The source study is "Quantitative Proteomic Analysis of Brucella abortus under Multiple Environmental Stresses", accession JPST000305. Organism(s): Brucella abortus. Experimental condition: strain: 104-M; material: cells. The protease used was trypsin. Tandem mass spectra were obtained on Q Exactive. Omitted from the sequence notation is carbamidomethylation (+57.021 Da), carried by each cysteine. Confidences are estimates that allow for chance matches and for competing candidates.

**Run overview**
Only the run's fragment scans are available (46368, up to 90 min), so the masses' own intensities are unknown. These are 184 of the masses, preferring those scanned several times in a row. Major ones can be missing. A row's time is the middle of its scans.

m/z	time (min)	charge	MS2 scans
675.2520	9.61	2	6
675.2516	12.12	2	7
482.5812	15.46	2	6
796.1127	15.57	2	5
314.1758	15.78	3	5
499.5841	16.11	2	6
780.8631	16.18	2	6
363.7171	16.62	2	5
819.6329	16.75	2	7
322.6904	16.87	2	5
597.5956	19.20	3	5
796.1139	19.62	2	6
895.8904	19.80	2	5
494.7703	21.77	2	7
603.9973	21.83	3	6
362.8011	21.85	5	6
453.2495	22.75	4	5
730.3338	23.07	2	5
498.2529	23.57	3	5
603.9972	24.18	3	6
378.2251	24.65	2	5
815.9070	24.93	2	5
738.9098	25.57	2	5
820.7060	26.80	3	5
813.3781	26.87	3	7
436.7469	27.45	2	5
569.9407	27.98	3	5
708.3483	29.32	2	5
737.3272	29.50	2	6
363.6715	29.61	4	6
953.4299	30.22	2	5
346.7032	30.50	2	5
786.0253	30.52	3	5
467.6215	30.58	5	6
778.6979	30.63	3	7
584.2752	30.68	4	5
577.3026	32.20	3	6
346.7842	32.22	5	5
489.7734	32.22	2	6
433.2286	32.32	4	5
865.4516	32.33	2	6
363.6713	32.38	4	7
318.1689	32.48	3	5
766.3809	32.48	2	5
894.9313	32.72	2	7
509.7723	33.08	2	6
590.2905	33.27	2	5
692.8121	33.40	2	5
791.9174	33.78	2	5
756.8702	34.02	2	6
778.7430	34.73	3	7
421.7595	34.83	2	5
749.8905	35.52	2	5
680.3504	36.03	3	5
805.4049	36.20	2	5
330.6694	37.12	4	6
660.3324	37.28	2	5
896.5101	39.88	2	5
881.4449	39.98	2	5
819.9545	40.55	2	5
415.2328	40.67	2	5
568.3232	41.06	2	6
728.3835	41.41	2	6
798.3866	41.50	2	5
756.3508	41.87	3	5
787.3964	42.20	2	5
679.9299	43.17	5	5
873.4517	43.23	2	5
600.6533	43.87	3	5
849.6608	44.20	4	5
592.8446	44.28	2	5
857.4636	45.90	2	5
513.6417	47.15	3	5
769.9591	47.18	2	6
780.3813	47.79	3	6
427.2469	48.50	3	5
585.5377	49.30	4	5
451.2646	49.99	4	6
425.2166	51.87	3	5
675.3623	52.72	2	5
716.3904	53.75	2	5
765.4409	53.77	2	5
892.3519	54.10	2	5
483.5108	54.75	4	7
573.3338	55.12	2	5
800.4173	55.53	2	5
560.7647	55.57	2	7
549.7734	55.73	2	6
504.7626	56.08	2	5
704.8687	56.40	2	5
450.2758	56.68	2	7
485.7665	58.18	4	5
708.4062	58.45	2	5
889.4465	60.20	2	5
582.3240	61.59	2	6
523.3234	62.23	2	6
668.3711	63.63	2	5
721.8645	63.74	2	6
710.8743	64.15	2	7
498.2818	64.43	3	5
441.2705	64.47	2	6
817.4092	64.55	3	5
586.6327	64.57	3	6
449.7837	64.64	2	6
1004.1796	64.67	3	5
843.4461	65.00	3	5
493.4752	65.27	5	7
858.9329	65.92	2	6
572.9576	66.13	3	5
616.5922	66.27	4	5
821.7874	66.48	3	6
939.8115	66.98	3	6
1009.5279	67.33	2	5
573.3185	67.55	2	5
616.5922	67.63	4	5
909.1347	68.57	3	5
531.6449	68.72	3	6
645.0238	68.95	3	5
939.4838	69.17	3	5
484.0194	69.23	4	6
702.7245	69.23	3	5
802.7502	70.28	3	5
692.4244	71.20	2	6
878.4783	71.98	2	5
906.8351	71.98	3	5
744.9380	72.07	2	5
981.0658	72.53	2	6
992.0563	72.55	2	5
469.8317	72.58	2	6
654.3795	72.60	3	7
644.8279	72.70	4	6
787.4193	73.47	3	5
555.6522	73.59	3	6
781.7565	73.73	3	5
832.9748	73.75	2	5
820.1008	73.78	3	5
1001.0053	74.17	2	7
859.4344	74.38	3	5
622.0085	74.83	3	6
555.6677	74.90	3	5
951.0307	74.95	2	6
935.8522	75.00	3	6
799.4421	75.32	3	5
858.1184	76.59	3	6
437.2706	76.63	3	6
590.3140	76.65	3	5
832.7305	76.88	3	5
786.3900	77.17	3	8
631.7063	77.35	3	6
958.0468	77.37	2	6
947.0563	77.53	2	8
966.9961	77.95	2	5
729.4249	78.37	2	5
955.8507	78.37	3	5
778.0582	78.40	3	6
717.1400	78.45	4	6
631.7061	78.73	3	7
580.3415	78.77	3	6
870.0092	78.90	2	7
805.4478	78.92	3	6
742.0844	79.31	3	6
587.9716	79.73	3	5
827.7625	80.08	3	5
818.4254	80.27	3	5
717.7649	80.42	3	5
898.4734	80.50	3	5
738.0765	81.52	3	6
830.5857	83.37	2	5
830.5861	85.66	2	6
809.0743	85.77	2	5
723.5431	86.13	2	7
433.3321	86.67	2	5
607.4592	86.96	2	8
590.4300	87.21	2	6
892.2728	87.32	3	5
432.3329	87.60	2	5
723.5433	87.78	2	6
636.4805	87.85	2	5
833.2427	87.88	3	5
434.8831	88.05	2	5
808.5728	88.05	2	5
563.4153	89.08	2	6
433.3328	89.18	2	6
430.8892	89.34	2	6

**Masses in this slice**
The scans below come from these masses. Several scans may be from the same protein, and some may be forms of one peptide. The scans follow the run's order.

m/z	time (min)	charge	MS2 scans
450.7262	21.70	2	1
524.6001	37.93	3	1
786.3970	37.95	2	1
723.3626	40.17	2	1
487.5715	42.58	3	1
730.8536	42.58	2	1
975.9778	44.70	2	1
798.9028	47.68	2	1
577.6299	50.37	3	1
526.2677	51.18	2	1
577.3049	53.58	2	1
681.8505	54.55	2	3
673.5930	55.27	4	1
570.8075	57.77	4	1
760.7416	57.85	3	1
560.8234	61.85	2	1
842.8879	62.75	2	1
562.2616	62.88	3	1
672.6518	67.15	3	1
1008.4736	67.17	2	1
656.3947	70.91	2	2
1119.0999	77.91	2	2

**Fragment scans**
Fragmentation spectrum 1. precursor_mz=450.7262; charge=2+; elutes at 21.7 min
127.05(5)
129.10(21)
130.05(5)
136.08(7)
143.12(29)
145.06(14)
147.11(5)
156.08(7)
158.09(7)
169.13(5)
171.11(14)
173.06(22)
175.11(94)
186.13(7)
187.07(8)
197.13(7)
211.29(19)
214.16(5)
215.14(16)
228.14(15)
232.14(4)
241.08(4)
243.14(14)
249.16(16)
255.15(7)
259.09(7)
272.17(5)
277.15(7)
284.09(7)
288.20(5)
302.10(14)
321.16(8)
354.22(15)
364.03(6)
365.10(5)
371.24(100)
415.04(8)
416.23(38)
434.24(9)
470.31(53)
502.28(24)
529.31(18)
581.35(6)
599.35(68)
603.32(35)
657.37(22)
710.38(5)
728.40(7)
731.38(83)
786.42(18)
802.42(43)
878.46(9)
Top hit: DGEEVPVR
P(correct): 0.99
Other contenders: n/a
Fragment annotation: 145.06 [a2], 158.09 [y1-17], 173.06 [b2], 284.09 [b3-18], 302.10 [b3], 354.22 [y3-17], 371.24 [y3], 470.31 [y4], 581.35 [y5-18], 599.35 [y5], 710.38 [y6-18], 728.40 [y6]

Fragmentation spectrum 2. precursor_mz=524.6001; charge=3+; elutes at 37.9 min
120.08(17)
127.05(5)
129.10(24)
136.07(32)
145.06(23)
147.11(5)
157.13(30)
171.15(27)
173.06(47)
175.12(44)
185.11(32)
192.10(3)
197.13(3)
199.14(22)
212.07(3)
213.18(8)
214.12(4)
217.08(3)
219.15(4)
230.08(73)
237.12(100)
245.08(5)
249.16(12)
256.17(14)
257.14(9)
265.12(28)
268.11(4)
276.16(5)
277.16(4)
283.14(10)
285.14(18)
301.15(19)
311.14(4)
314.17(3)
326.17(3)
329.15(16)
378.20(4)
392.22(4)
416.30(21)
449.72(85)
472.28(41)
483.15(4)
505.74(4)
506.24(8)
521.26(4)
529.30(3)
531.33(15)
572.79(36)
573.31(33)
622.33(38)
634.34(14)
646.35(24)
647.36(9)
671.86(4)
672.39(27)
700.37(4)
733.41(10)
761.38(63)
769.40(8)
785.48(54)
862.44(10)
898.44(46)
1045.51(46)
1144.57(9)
Top hit: DGGVVVFHDDDLKR
P(correct): 0.99
Other contenders: n/a
Fragment annotation: 120.08 [imm. F], 145.06 [a2], 171.15 [int. VV-28], 173.06 [b2], 175.12 [y1], 199.14 [int. VV], 212.07 [b3-18], 214.12 [int. GGV], 230.08 [b3], 256.17 [int. GVV], 257.14 [int. FH-28], 285.14 [int. FH], 301.15 [a4], 311.14 [b4-18], 329.15 [b4], 416.30 [y3], 449.72 [y7(2+)], 483.15 [int. HDDD], 531.33 [y4], 572.79 [y9(2+)], 622.33 [y10(2+)], 646.35 [y5], 671.86 [y11(2+)], 700.37 [y12(2+)], 761.38 [y6], 898.44 [y7], 1045.51 [y8], 1144.57 [y9]
Probably co-isolated: TYLVTPVEK, 2+, precursor 525.30. Ions: 147.11 [y1], 265.12 [b2], 276.16 [y2], 378.20 [b3], 472.28 [y4], 672.39 [y6], 785.48 [y7]

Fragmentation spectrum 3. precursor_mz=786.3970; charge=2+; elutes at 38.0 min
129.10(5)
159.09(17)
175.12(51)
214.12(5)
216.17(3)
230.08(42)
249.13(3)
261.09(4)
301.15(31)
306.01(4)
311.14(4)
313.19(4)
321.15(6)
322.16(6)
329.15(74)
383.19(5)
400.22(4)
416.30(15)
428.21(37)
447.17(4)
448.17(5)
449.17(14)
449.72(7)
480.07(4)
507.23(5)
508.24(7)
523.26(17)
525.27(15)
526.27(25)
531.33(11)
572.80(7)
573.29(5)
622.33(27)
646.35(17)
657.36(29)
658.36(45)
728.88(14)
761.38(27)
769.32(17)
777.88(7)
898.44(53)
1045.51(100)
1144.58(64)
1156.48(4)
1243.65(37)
Same neutral mass as scan 2, in a different charge state and at about the same time. The peaks in common include that scan's y5, y6, y7, y7(2+), y8, y9, y9(2+) and y10(2+).
Top hit: DGGVVVFHDDDLKR
P(correct): 0.99
Other contenders: n/a
Fragment annotation: 175.12 [y1], 214.12 [int. GGV], 230.08 [b3], 301.15 [a4], 311.14 [b4-18], 313.19 [int. GGVV], 329.15 [b4], 400.22 [a5], 416.30 [y3], 428.21 [b5], 449.72 [y7(2+)], 523.26 [y8(2+)], 531.33 [y4], 572.80 [y9(2+)], 622.33 [y10(2+)], 646.35 [y5], 728.88 [y13(2+)], 761.38 [y6], 777.88 [p-17(2+)], 898.44 [y7], 1045.51 [y8], 1144.58 [y9], 1156.48 [b11], 1243.65 [y10]

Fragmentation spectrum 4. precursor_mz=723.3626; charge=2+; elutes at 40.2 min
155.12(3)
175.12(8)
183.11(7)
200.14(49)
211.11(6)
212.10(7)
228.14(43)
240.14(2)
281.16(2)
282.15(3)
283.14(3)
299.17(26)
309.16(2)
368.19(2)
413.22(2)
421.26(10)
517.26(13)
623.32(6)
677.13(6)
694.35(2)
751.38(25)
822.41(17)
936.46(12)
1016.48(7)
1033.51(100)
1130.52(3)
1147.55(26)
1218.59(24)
Top hit: NLANPNAGASDFVR
P(correct): 0.99
Other contenders: n/a
Fragment annotation: 175.12 [y1], 200.14 [a2], 211.11 [b2-17], 212.10 [int. NP], 228.14 [b2], 281.16 [b3-18], 282.15 [b3-17], 283.14 [int. ANP], 299.17 [b3], 413.22 [b4], 421.26 [y3], 517.26 [y10(2+)], 623.32 [y5], 694.35 [y6], 751.38 [y7], 822.41 [y8], 936.46 [y9], 1016.48 [y10-17], 1033.51 [y10], 1130.52 [y11-17], 1147.55 [y11], 1218.59 [y12]

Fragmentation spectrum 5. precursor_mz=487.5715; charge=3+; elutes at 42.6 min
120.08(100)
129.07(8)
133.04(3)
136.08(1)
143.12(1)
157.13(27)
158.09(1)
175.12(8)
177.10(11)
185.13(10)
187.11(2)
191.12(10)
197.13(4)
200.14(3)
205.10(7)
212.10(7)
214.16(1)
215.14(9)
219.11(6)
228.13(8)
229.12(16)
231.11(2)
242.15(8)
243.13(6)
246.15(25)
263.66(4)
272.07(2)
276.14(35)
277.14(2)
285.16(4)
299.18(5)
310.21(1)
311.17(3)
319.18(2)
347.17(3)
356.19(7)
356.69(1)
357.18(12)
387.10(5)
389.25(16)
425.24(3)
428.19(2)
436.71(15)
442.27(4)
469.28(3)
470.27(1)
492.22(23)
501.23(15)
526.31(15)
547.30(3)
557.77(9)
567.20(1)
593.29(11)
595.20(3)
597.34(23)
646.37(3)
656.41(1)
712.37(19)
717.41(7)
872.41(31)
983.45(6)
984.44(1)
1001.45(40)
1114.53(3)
Top hit: AGFAIECDAHLTR
P(correct): 0.99
Other contenders: n/a
Fragment annotation: 120.08 [imm. F], 133.04 [imm. C(cam)], 157.13 [int. AI-28], 158.09 [y1-17], 175.12 [y1], 177.10 [int. GF-28], 185.13 [int. AI], 191.12 [int. FA-28], 197.13 [int. LT-18], 205.10 [int. GF], 215.14 [int. LT], 219.11 [int. FA], 243.13 [int. IE], 263.66 [y4(2+)], 299.18 [y5(2+)], 319.18 [a4], 347.17 [b4], 356.69 [y6(2+)], 389.25 [y3], 428.19 [y7-17(2+)], 436.71 [y7(2+)], 492.22 [y8-18(2+)], 501.23 [y8(2+)], 526.31 [y4], 557.77 [y9(2+)], 593.29 [y10(2+)], 597.34 [y5], 712.37 [y6], 872.41 [y7], 983.45 [y8-18], 984.44 [y8-17], 1001.45 [y8], 1114.53 [y9]

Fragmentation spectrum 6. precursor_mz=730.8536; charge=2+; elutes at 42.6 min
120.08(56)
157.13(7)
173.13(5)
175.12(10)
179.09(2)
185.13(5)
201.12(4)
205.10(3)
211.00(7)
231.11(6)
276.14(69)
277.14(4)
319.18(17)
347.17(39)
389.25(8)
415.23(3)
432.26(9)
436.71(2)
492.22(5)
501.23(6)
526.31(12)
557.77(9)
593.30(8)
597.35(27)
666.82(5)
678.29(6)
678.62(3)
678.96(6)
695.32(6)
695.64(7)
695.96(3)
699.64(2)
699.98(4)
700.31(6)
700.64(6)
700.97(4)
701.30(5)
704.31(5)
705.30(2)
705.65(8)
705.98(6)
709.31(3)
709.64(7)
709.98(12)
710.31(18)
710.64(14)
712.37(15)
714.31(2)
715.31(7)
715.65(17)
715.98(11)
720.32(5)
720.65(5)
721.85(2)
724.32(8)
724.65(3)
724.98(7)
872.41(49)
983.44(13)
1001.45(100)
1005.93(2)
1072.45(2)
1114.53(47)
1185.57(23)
The same neutral mass as scan 5, in a different charge state and at about the same time. The peaks in common include that scan's y6, y7, y7(2+), y8, y8(2+), y9, y9(2+) and y10(2+).
Top hit: AGFAIECDAHLTR
P(correct): 0.99
Other contenders: n/a
Fragment annotation: 120.08 [imm. F], 157.13 [int. AI-28], 175.12 [y1], 185.13 [int. AI], 205.10 [int. GF], 319.18 [a4], 347.17 [b4], 389.25 [y3], 436.71 [y7(2+)], 492.22 [y8-18(2+)], 501.23 [y8(2+)], 526.31 [y4], 557.77 [y9(2+)], 593.30 [y10(2+)], 597.35 [y5], 666.82 [y11(2+)], 712.37 [y6], 721.85 [p-18(2+)], 872.41 [y7], 983.44 [y8-18], 1001.45 [y8], 1072.45 [b10], 1114.53 [y9], 1185.57 [y10]

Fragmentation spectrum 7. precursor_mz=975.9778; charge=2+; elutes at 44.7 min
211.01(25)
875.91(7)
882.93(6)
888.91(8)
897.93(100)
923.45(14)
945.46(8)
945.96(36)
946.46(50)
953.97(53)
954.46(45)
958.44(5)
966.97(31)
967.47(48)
Top hit: none found

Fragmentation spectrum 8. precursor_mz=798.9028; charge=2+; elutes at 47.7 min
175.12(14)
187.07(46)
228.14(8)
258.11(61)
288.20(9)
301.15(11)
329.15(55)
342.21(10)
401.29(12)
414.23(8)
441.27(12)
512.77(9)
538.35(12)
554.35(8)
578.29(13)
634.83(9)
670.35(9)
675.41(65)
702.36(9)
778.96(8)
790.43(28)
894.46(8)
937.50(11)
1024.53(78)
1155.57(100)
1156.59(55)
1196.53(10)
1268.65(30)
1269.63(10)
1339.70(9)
Top hit: GEAAIMSFDHHLIR
P(correct): 0.99
Other contenders: n/a
Fragment annotation: 175.12 [y1], 187.07 [b2], 258.11 [b3], 288.20 [y2], 301.15 [a4], 329.15 [b4], 401.29 [y3], 512.77 [y8(2+)], 538.35 [y4], 578.29 [y9(2+)], 634.83 [y10(2+)], 670.35 [y11(2+)], 675.41 [y5], 790.43 [y6], 937.50 [y7], 1024.53 [y8], 1155.57 [y9], 1268.65 [y10], 1339.70 [y11]

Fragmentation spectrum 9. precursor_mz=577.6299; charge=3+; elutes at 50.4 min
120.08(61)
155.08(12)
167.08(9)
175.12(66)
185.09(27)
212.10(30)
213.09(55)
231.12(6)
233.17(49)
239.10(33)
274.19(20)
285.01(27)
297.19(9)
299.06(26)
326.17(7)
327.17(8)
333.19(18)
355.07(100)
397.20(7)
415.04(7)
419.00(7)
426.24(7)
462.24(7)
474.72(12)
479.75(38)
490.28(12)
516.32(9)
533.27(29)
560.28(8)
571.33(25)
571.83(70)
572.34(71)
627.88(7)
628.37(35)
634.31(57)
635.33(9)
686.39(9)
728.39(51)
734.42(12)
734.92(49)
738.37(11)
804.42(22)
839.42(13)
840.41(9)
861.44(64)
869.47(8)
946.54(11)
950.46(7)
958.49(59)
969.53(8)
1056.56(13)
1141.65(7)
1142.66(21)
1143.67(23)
Top hit: FTADAPGIPGGLTAEGTR
P(correct): 0.90
Other contenders: n/a
Fragment annotation: 120.08 [imm. F], 175.12 [y1], 212.10 [int. PGG], 231.12 [b2-18], 333.19 [y3], 426.24 [int. PGGLT], 462.24 [y4], 479.75 [y10(2+)], 533.27 [y5], 634.31 [y6], 804.42 [y8], 861.44 [y9], 958.49 [y10]

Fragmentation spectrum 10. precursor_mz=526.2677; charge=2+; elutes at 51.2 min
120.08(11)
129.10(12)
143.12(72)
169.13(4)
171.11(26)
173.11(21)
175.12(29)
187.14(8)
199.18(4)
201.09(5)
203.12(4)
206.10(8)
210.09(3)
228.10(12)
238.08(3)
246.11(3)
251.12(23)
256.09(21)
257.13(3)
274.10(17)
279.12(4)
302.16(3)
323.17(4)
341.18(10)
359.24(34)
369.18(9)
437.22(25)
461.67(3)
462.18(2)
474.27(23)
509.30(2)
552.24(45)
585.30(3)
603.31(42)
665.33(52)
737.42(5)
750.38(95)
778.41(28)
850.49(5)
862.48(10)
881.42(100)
Top hit: AVMFEDLAR
P(correct): 0.99
Other contenders: n/a
Fragment annotation: 120.08 [imm. F], 143.12 [a2], 171.11 [b2], 175.12 [y1], 251.12 [int. MF-28], 279.12 [int. MF], 302.16 [b3], 359.24 [y3], 474.27 [y4], 585.30 [y5-18], 603.31 [y5], 750.38 [y6], 881.42 [y7]

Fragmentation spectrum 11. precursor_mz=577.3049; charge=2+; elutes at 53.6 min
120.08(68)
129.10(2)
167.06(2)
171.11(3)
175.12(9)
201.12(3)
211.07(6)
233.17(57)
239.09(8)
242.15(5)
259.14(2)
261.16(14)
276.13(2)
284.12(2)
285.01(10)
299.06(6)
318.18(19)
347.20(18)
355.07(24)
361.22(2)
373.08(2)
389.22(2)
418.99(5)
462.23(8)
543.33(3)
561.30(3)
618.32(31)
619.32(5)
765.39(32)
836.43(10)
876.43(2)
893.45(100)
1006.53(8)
Top hit: FLGAFGVDATR
P(correct): 0.99
Other contenders: n/a
Fragment annotation: 120.08 [imm. F], 171.11 [int. LG], 175.12 [y1], 233.17 [a2], 242.15 [int. LGA], 259.14 [y2-17], 261.16 [b2], 276.13 [int. GAF], 318.18 [b3], 347.20 [y3], 361.22 [a4], 389.22 [b4], 462.23 [y4], 561.30 [y5], 618.32 [y6], 765.39 [y7], 836.43 [y8], 876.43 [y9-17], 893.45 [y9], 1006.53 [y10]

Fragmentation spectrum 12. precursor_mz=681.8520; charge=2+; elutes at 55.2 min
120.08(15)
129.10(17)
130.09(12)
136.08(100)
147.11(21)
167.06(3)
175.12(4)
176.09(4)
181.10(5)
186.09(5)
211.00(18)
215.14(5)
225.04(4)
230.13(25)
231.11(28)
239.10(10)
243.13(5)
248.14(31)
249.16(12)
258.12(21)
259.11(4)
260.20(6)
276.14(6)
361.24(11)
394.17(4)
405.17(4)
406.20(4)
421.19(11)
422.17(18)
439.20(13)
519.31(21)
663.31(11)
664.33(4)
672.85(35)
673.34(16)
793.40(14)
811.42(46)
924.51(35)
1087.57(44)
Top hit: QFYLEYGTTLK
P(correct): 0.99
Other contenders: n/a
Fragment annotation: 120.08 [imm. F], 130.09 [y1-17], 136.08 [imm. Y], 147.11 [y1], 215.14 [int. TL], 243.13 [int. LE], 248.14 [a2], 258.12 [b2-18], 259.11 [b2-17], 260.20 [y2], 276.14 [b2], 361.24 [y3], 406.20 [int. YLE], 421.19 [b3-18], 422.17 [b3-17], 439.20 [b3], 519.31 [y5], 663.31 [b5-18], 672.85 [p-18(2+)], 673.34 [p-17(2+)], 793.40 [y7-18], 811.42 [y7], 924.51 [y8], 1087.57 [y9]

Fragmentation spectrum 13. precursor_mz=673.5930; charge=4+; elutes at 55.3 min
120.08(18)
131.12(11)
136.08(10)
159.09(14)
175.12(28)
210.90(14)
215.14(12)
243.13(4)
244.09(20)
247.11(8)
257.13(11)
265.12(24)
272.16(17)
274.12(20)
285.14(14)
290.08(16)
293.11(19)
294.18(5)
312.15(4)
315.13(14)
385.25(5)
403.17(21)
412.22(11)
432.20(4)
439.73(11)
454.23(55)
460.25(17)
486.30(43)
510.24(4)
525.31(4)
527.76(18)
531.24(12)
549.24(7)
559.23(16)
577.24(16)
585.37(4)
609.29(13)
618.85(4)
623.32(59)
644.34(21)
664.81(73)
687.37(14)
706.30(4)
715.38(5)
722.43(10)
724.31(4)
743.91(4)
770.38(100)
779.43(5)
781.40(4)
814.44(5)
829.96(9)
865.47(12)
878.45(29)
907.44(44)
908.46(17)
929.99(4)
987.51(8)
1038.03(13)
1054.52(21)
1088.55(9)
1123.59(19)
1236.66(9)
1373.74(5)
Top hit: ICELTTDEATALHIGGTADHVPTLR
P(correct): 0.99
Other contenders: n/a
Fragment annotation: 175.12 [y1], 274.12 [b2], 403.17 [b3], 486.30 [y4], 585.37 [y5], 618.85 [y12(2+)], 687.37 [y13(2+)], 722.43 [y6], 743.91 [y14(2+)], 779.43 [y15(2+)], 829.96 [y16(2+)], 865.47 [y17(2+)], 929.99 [y18(2+)], 987.51 [y19(2+)], 1038.03 [y20(2+)], 1088.55 [y21(2+)], 1123.59 [y11], 1236.66 [y12], 1373.74 [y13]

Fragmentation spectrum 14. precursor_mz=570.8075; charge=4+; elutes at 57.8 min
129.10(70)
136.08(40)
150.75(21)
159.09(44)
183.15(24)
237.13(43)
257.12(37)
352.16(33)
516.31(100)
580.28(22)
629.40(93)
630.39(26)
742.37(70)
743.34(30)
Top hit: VHDIDYTWLKPDPALGQAIK
P(correct): 0.90
Other contenders: n/a
Fragment annotation: 129.10 [y1-18], 136.08 [imm. Y], 159.09 [imm. W], 237.13 [b2], 257.12 [int. GQA], 352.16 [b3], 516.31 [y5], 580.28 [b5], 629.40 [y6], 742.37 [b12(2+)], 743.34 [b6]

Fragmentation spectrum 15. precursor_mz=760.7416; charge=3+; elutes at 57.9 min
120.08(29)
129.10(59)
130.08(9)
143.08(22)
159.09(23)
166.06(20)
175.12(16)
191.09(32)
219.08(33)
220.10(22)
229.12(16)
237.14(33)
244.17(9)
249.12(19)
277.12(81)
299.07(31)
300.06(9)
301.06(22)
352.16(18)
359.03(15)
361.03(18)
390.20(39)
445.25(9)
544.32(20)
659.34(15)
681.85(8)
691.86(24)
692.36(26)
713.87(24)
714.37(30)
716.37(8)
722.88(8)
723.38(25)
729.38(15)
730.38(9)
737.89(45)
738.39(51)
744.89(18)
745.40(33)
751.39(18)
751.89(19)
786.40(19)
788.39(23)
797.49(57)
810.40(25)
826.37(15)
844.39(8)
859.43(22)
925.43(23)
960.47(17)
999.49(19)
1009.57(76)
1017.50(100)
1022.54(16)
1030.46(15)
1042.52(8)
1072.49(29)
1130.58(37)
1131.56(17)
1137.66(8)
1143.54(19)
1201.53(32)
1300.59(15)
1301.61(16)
Top hit: VHDIDYTWLKPDPALGQAIK
P(correct): 0.90
Other contenders: n/a
Fragment annotation: 129.10 [y1-18], 159.09 [imm. W], 237.14 [b2], 352.16 [b3], 797.49 [y8], 826.37 [b7-18], 844.39 [b7], 1009.57 [y10], 1022.54 [y18(2+)], 1030.46 [b8], 1137.66 [y11]
Probably co-isolated: FELLGTAEDVGNVR, 2+, precursor 760.39. Ions: 175.12 [y1], 277.12 [b2], 390.20 [b3], 445.25 [y4], 544.32 [y5], 659.34 [y6], 788.39 [y7], 859.43 [y8], 960.47 [y9], 1017.50 [y10], 1130.58 [y11]

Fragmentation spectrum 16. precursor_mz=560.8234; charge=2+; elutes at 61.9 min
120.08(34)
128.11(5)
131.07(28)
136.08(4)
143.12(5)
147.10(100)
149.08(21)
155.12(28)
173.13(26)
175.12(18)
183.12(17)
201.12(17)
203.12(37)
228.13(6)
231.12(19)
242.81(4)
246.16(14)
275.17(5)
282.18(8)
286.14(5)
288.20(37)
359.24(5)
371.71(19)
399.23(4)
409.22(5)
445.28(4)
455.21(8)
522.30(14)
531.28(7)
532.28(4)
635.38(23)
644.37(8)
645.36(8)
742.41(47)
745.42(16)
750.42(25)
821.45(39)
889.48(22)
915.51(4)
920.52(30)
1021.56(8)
Top hit: VTVADLIAYR
P(correct): 0.99
Other contenders: n/a
Fragment annotation: 136.08 [imm. Y], 173.13 [a2], 175.12 [y1], 201.12 [b2], 282.18 [b3-18], 286.14 [int. VAD], 399.23 [int. VADL], 409.22 [y3], 522.30 [y4], 635.38 [y5], 750.42 [y6], 821.45 [y7], 920.52 [y8], 1021.56 [y9]
Probably co-isolated: VMFPIEDLR, 2+, precursor 560.30. Ions: 231.12 [b2], 288.20 [y2], 532.28 [y4], 645.36 [y5], 742.41 [y6], 889.48 [y7]

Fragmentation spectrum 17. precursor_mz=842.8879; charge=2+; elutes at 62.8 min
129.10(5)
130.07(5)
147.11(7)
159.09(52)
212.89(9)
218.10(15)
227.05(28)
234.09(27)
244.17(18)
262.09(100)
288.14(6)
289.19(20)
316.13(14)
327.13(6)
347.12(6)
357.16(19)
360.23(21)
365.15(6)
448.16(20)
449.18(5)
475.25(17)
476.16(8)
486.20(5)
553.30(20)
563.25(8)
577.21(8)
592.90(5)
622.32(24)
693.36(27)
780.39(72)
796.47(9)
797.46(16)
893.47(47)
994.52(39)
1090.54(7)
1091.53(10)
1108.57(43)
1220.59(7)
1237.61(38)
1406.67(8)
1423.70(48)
Top hit: TCWENTLSAFDAAAK
P(correct): 0.99
Other contenders: n/a
Fragment annotation: 129.10 [y1-18], 147.11 [y1], 159.09 [imm. W], 234.09 [a2], 262.09 [b2], 288.14 [int. WE-28], 289.19 [y3], 316.13 [int. WE], 347.12 [int. CW], 360.23 [y4], 448.16 [b3], 475.25 [y5], 476.16 [int. CWE], 577.21 [b4], 622.32 [y6], 693.36 [y7], 780.39 [y8], 893.47 [y9], 994.52 [y10], 1090.54 [y11-18], 1091.53 [y11-17], 1108.57 [y11], 1220.59 [y12-17], 1237.61 [y12], 1406.67 [y13-17], 1423.70 [y13]

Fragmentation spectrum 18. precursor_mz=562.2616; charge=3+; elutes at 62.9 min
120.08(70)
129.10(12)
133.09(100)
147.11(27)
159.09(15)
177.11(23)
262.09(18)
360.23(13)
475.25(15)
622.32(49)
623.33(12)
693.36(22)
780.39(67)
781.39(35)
The same neutral mass as scan 17, at another charge and at about the same time. Shared peaks include that scan's b2, y4, y5, y6, y7 and y8.
Top hit: TCWENTLSAFDAAAK
P(correct): 0.90
Other contenders: n/a
Fragment annotation: 120.08 [imm. F], 129.10 [y1-18], 159.09 [imm. W], 262.09 [b2], 360.23 [y4], 475.25 [y5], 622.32 [y6], 693.36 [y7], 780.39 [y8]

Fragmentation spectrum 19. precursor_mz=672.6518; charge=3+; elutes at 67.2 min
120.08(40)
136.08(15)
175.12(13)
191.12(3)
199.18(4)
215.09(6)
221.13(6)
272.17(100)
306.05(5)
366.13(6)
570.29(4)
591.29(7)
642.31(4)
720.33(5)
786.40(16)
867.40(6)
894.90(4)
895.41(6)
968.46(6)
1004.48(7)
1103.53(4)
Top hit: YSDLNVDQITFEGFDPR
P(correct): 0.90
Other contenders: n/a
Fragment annotation: 120.08 [imm. F], 136.08 [imm. Y], 175.12 [y1], 272.17 [y2], 366.13 [b3], 591.29 [y5], 720.33 [y6], 867.40 [y7], 968.46 [y8]

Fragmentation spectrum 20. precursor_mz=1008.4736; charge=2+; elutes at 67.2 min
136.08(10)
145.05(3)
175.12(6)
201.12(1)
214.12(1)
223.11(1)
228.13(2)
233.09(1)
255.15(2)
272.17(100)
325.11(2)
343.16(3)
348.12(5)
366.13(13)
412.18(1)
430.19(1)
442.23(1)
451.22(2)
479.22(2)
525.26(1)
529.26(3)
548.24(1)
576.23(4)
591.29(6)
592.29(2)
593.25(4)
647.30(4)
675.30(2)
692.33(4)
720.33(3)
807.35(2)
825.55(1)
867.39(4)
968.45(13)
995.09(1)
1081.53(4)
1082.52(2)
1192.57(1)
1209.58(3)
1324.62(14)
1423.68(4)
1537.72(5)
Same neutral mass as scan 19, in a different charge state and at about the same time. The peaks in common include scan 19's b3, y1, y2, y5, y6, y7 and y8.
Top hit: YSDLNVDQITFEGFDPR
P(correct): 0.99
Other contenders: n/a
Fragment annotation: 136.08 [imm. Y], 175.12 [y1], 214.12 [int. NV], 223.11 [a2], 228.13 [int. LN], 233.09 [b2-18], 255.15 [y2-17], 272.17 [y2], 343.16 [int. DLN], 348.12 [b3-18], 366.13 [b3], 430.19 [int. SDLN], 442.23 [int. DLNV], 451.22 [a4], 479.22 [b4], 576.23 [b5-17], 591.29 [y5], 593.25 [b5], 675.30 [b6-17], 692.33 [b6], 720.33 [y6], 807.35 [b7], 867.39 [y7], 968.45 [y8], 1081.53 [y9], 1192.57 [y10-17], 1209.58 [y10], 1324.62 [y11], 1423.68 [y12], 1537.72 [y13]

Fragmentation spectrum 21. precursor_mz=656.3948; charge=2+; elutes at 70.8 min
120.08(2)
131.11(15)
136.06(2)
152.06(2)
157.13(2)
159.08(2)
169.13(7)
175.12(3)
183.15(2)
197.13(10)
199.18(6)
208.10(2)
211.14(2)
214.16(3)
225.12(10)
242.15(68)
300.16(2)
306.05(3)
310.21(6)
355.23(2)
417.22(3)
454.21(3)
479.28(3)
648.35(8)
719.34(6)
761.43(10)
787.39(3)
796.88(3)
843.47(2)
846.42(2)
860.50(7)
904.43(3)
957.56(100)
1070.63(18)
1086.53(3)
Top hit: LQIPVISWTVR
P(correct): 0.99
Other contenders: n/a
Fragment annotation: 169.13 [int. PV-28], 175.12 [y1], 183.15 [int. IP-28], 197.13 [int. PV], 211.14 [int. IP], 214.16 [a2], 225.12 [b2-17], 242.15 [b2], 310.21 [int. IPV], 355.23 [b3], 479.28 [y8(2+)], 648.35 [y5], 761.43 [y6], 843.47 [y7-17], 860.50 [y7], 957.56 [y8], 1070.63 [y9]

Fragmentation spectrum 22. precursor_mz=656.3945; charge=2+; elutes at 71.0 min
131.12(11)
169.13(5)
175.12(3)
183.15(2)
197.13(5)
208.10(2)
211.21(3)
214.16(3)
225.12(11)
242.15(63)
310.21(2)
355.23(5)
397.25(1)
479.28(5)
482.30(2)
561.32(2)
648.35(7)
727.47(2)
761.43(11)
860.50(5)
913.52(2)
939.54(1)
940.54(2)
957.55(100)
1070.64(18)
The same precursor as scan 21 and at about the same time. The peaks in common include that scan's b3, y1, y5, y6, y7, y8, y8(2+) and y9.
Top hit: LQIPVISWTVR
P(correct): 0.99
Other contenders: n/a
Fragment annotation: 169.13 [int. PV-28], 175.12 [y1], 197.13 [int. PV], 214.16 [a2], 225.12 [b2-17], 242.15 [b2], 310.21 [int. IPV], 355.23 [b3], 397.25 [int. PVIS], 479.28 [y8(2+)], 561.32 [y4], 648.35 [y5], 761.43 [y6], 860.50 [y7], 939.54 [y8-18], 957.55 [y8], 1070.64 [y9]

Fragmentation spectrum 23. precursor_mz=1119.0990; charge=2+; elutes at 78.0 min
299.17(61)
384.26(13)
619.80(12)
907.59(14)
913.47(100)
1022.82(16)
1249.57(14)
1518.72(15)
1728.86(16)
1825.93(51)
Top hit: LANLPPIGVICELVNDDGTVK
P(correct): 0.90
Other contenders: n/a
Fragment annotation: 299.17 [b3], 913.47 [y17(2+)], 1249.57 [y11], 1518.72 [y14], 1728.86 [y16], 1825.93 [y17]

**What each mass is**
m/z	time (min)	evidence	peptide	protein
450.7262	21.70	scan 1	DGEEVPVR	ribB
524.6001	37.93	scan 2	DGGVVVFHDDDLKR	Glycerophosphoryl diester phosphodiesterase family protein (Q57CX3)
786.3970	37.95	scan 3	DGGVVVFHDDDLKR	Glycerophosphoryl diester phosphodiesterase family protein (Q57CX3)
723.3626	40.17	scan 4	NLANPNAGASDFVR	ribB
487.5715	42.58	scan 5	AGFAIECDAHLTR	Glycerophosphoryl diester phosphodiesterase family protein (Q57CX3)
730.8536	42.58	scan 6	AGFAIECDAHLTR	Glycerophosphoryl diester phosphodiesterase family protein (Q57CX3)
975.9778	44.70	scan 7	no label	-
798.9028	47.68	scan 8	GEAAIMSFDHHLIR	Glycerophosphoryl diester phosphodiesterase family protein (Q57CX3)
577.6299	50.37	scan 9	FTADAPGIPGGLTAEGTR	Glycerophosphoryl diester phosphodiesterase family protein (Q57CX3)
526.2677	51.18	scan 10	AVMFEDLAR	Hydrolase, haloacid dehalogenase-like family (Q576T7)
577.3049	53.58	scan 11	FLGAFGVDATR	Hydrolase, haloacid dehalogenase-like family (Q576T7)
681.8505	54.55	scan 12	QFYLEYGTTLK	Hydrolase, haloacid dehalogenase-like family (Q576T7)
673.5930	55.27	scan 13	ICELTTDEATALHIGGTADHVPTLR	Glycerophosphoryl diester phosphodiesterase family protein (Q57CX3)
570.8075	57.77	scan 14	VHDIDYTWLKPDPALGQAIK	Hydrolase, haloacid dehalogenase-like family (Q576T7)
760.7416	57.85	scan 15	VHDIDYTWLKPDPALGQAIK	Hydrolase, haloacid dehalogenase-like family (Q576T7)
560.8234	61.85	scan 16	VTVADLIAYR	ribB
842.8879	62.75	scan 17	TCWENTLSAFDAAAK	Glycerophosphoryl diester phosphodiesterase family protein (Q57CX3)
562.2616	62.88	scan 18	TCWENTLSAFDAAAK	Glycerophosphoryl diester phosphodiesterase family protein (Q57CX3)
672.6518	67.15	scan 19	YSDLNVDQITFEGFDPR	Glycerophosphoryl diester phosphodiesterase family protein (Q57CX3)
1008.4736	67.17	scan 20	YSDLNVDQITFEGFDPR	Glycerophosphoryl diester phosphodiesterase family protein (Q57CX3)
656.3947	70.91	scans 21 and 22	LQIPVISWTVR	Glycerophosphoryl diester phosphodiesterase family protein (Q57CX3)
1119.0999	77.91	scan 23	LANLPPIGVICELVNDDGTVK	ribB

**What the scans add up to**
- Scans 1, 4, 16 and 23: 4 peptides of 3,4-dihydroxy-2-butanone 4-phosphate synthase (ribB, Q2YMF7). These scans cover residues 112-125, 155-175, 192-201 and 247-254 of its 371 residues.
- Scans 2, 3, 5, 6, 8, 9, 13, 17, 18, 19, 20, 21 and 22: 8 peptides of Glycerophosphoryl diester phosphodiesterase family protein (BruAb1_1172, Q57CX3). These scans cover residues 28-69, 77-101, 140-153, 155-172, 209-219 and 226-242 of its 246 residues.
- Scans 10, 11, 12, 14 and 15: 4 peptides of Hydrolase, haloacid dehalogenase-like family (BruAb2_0966, Q576T7). These scans cover residues 60-70, 87-106 and 159-178 of its 234 residues.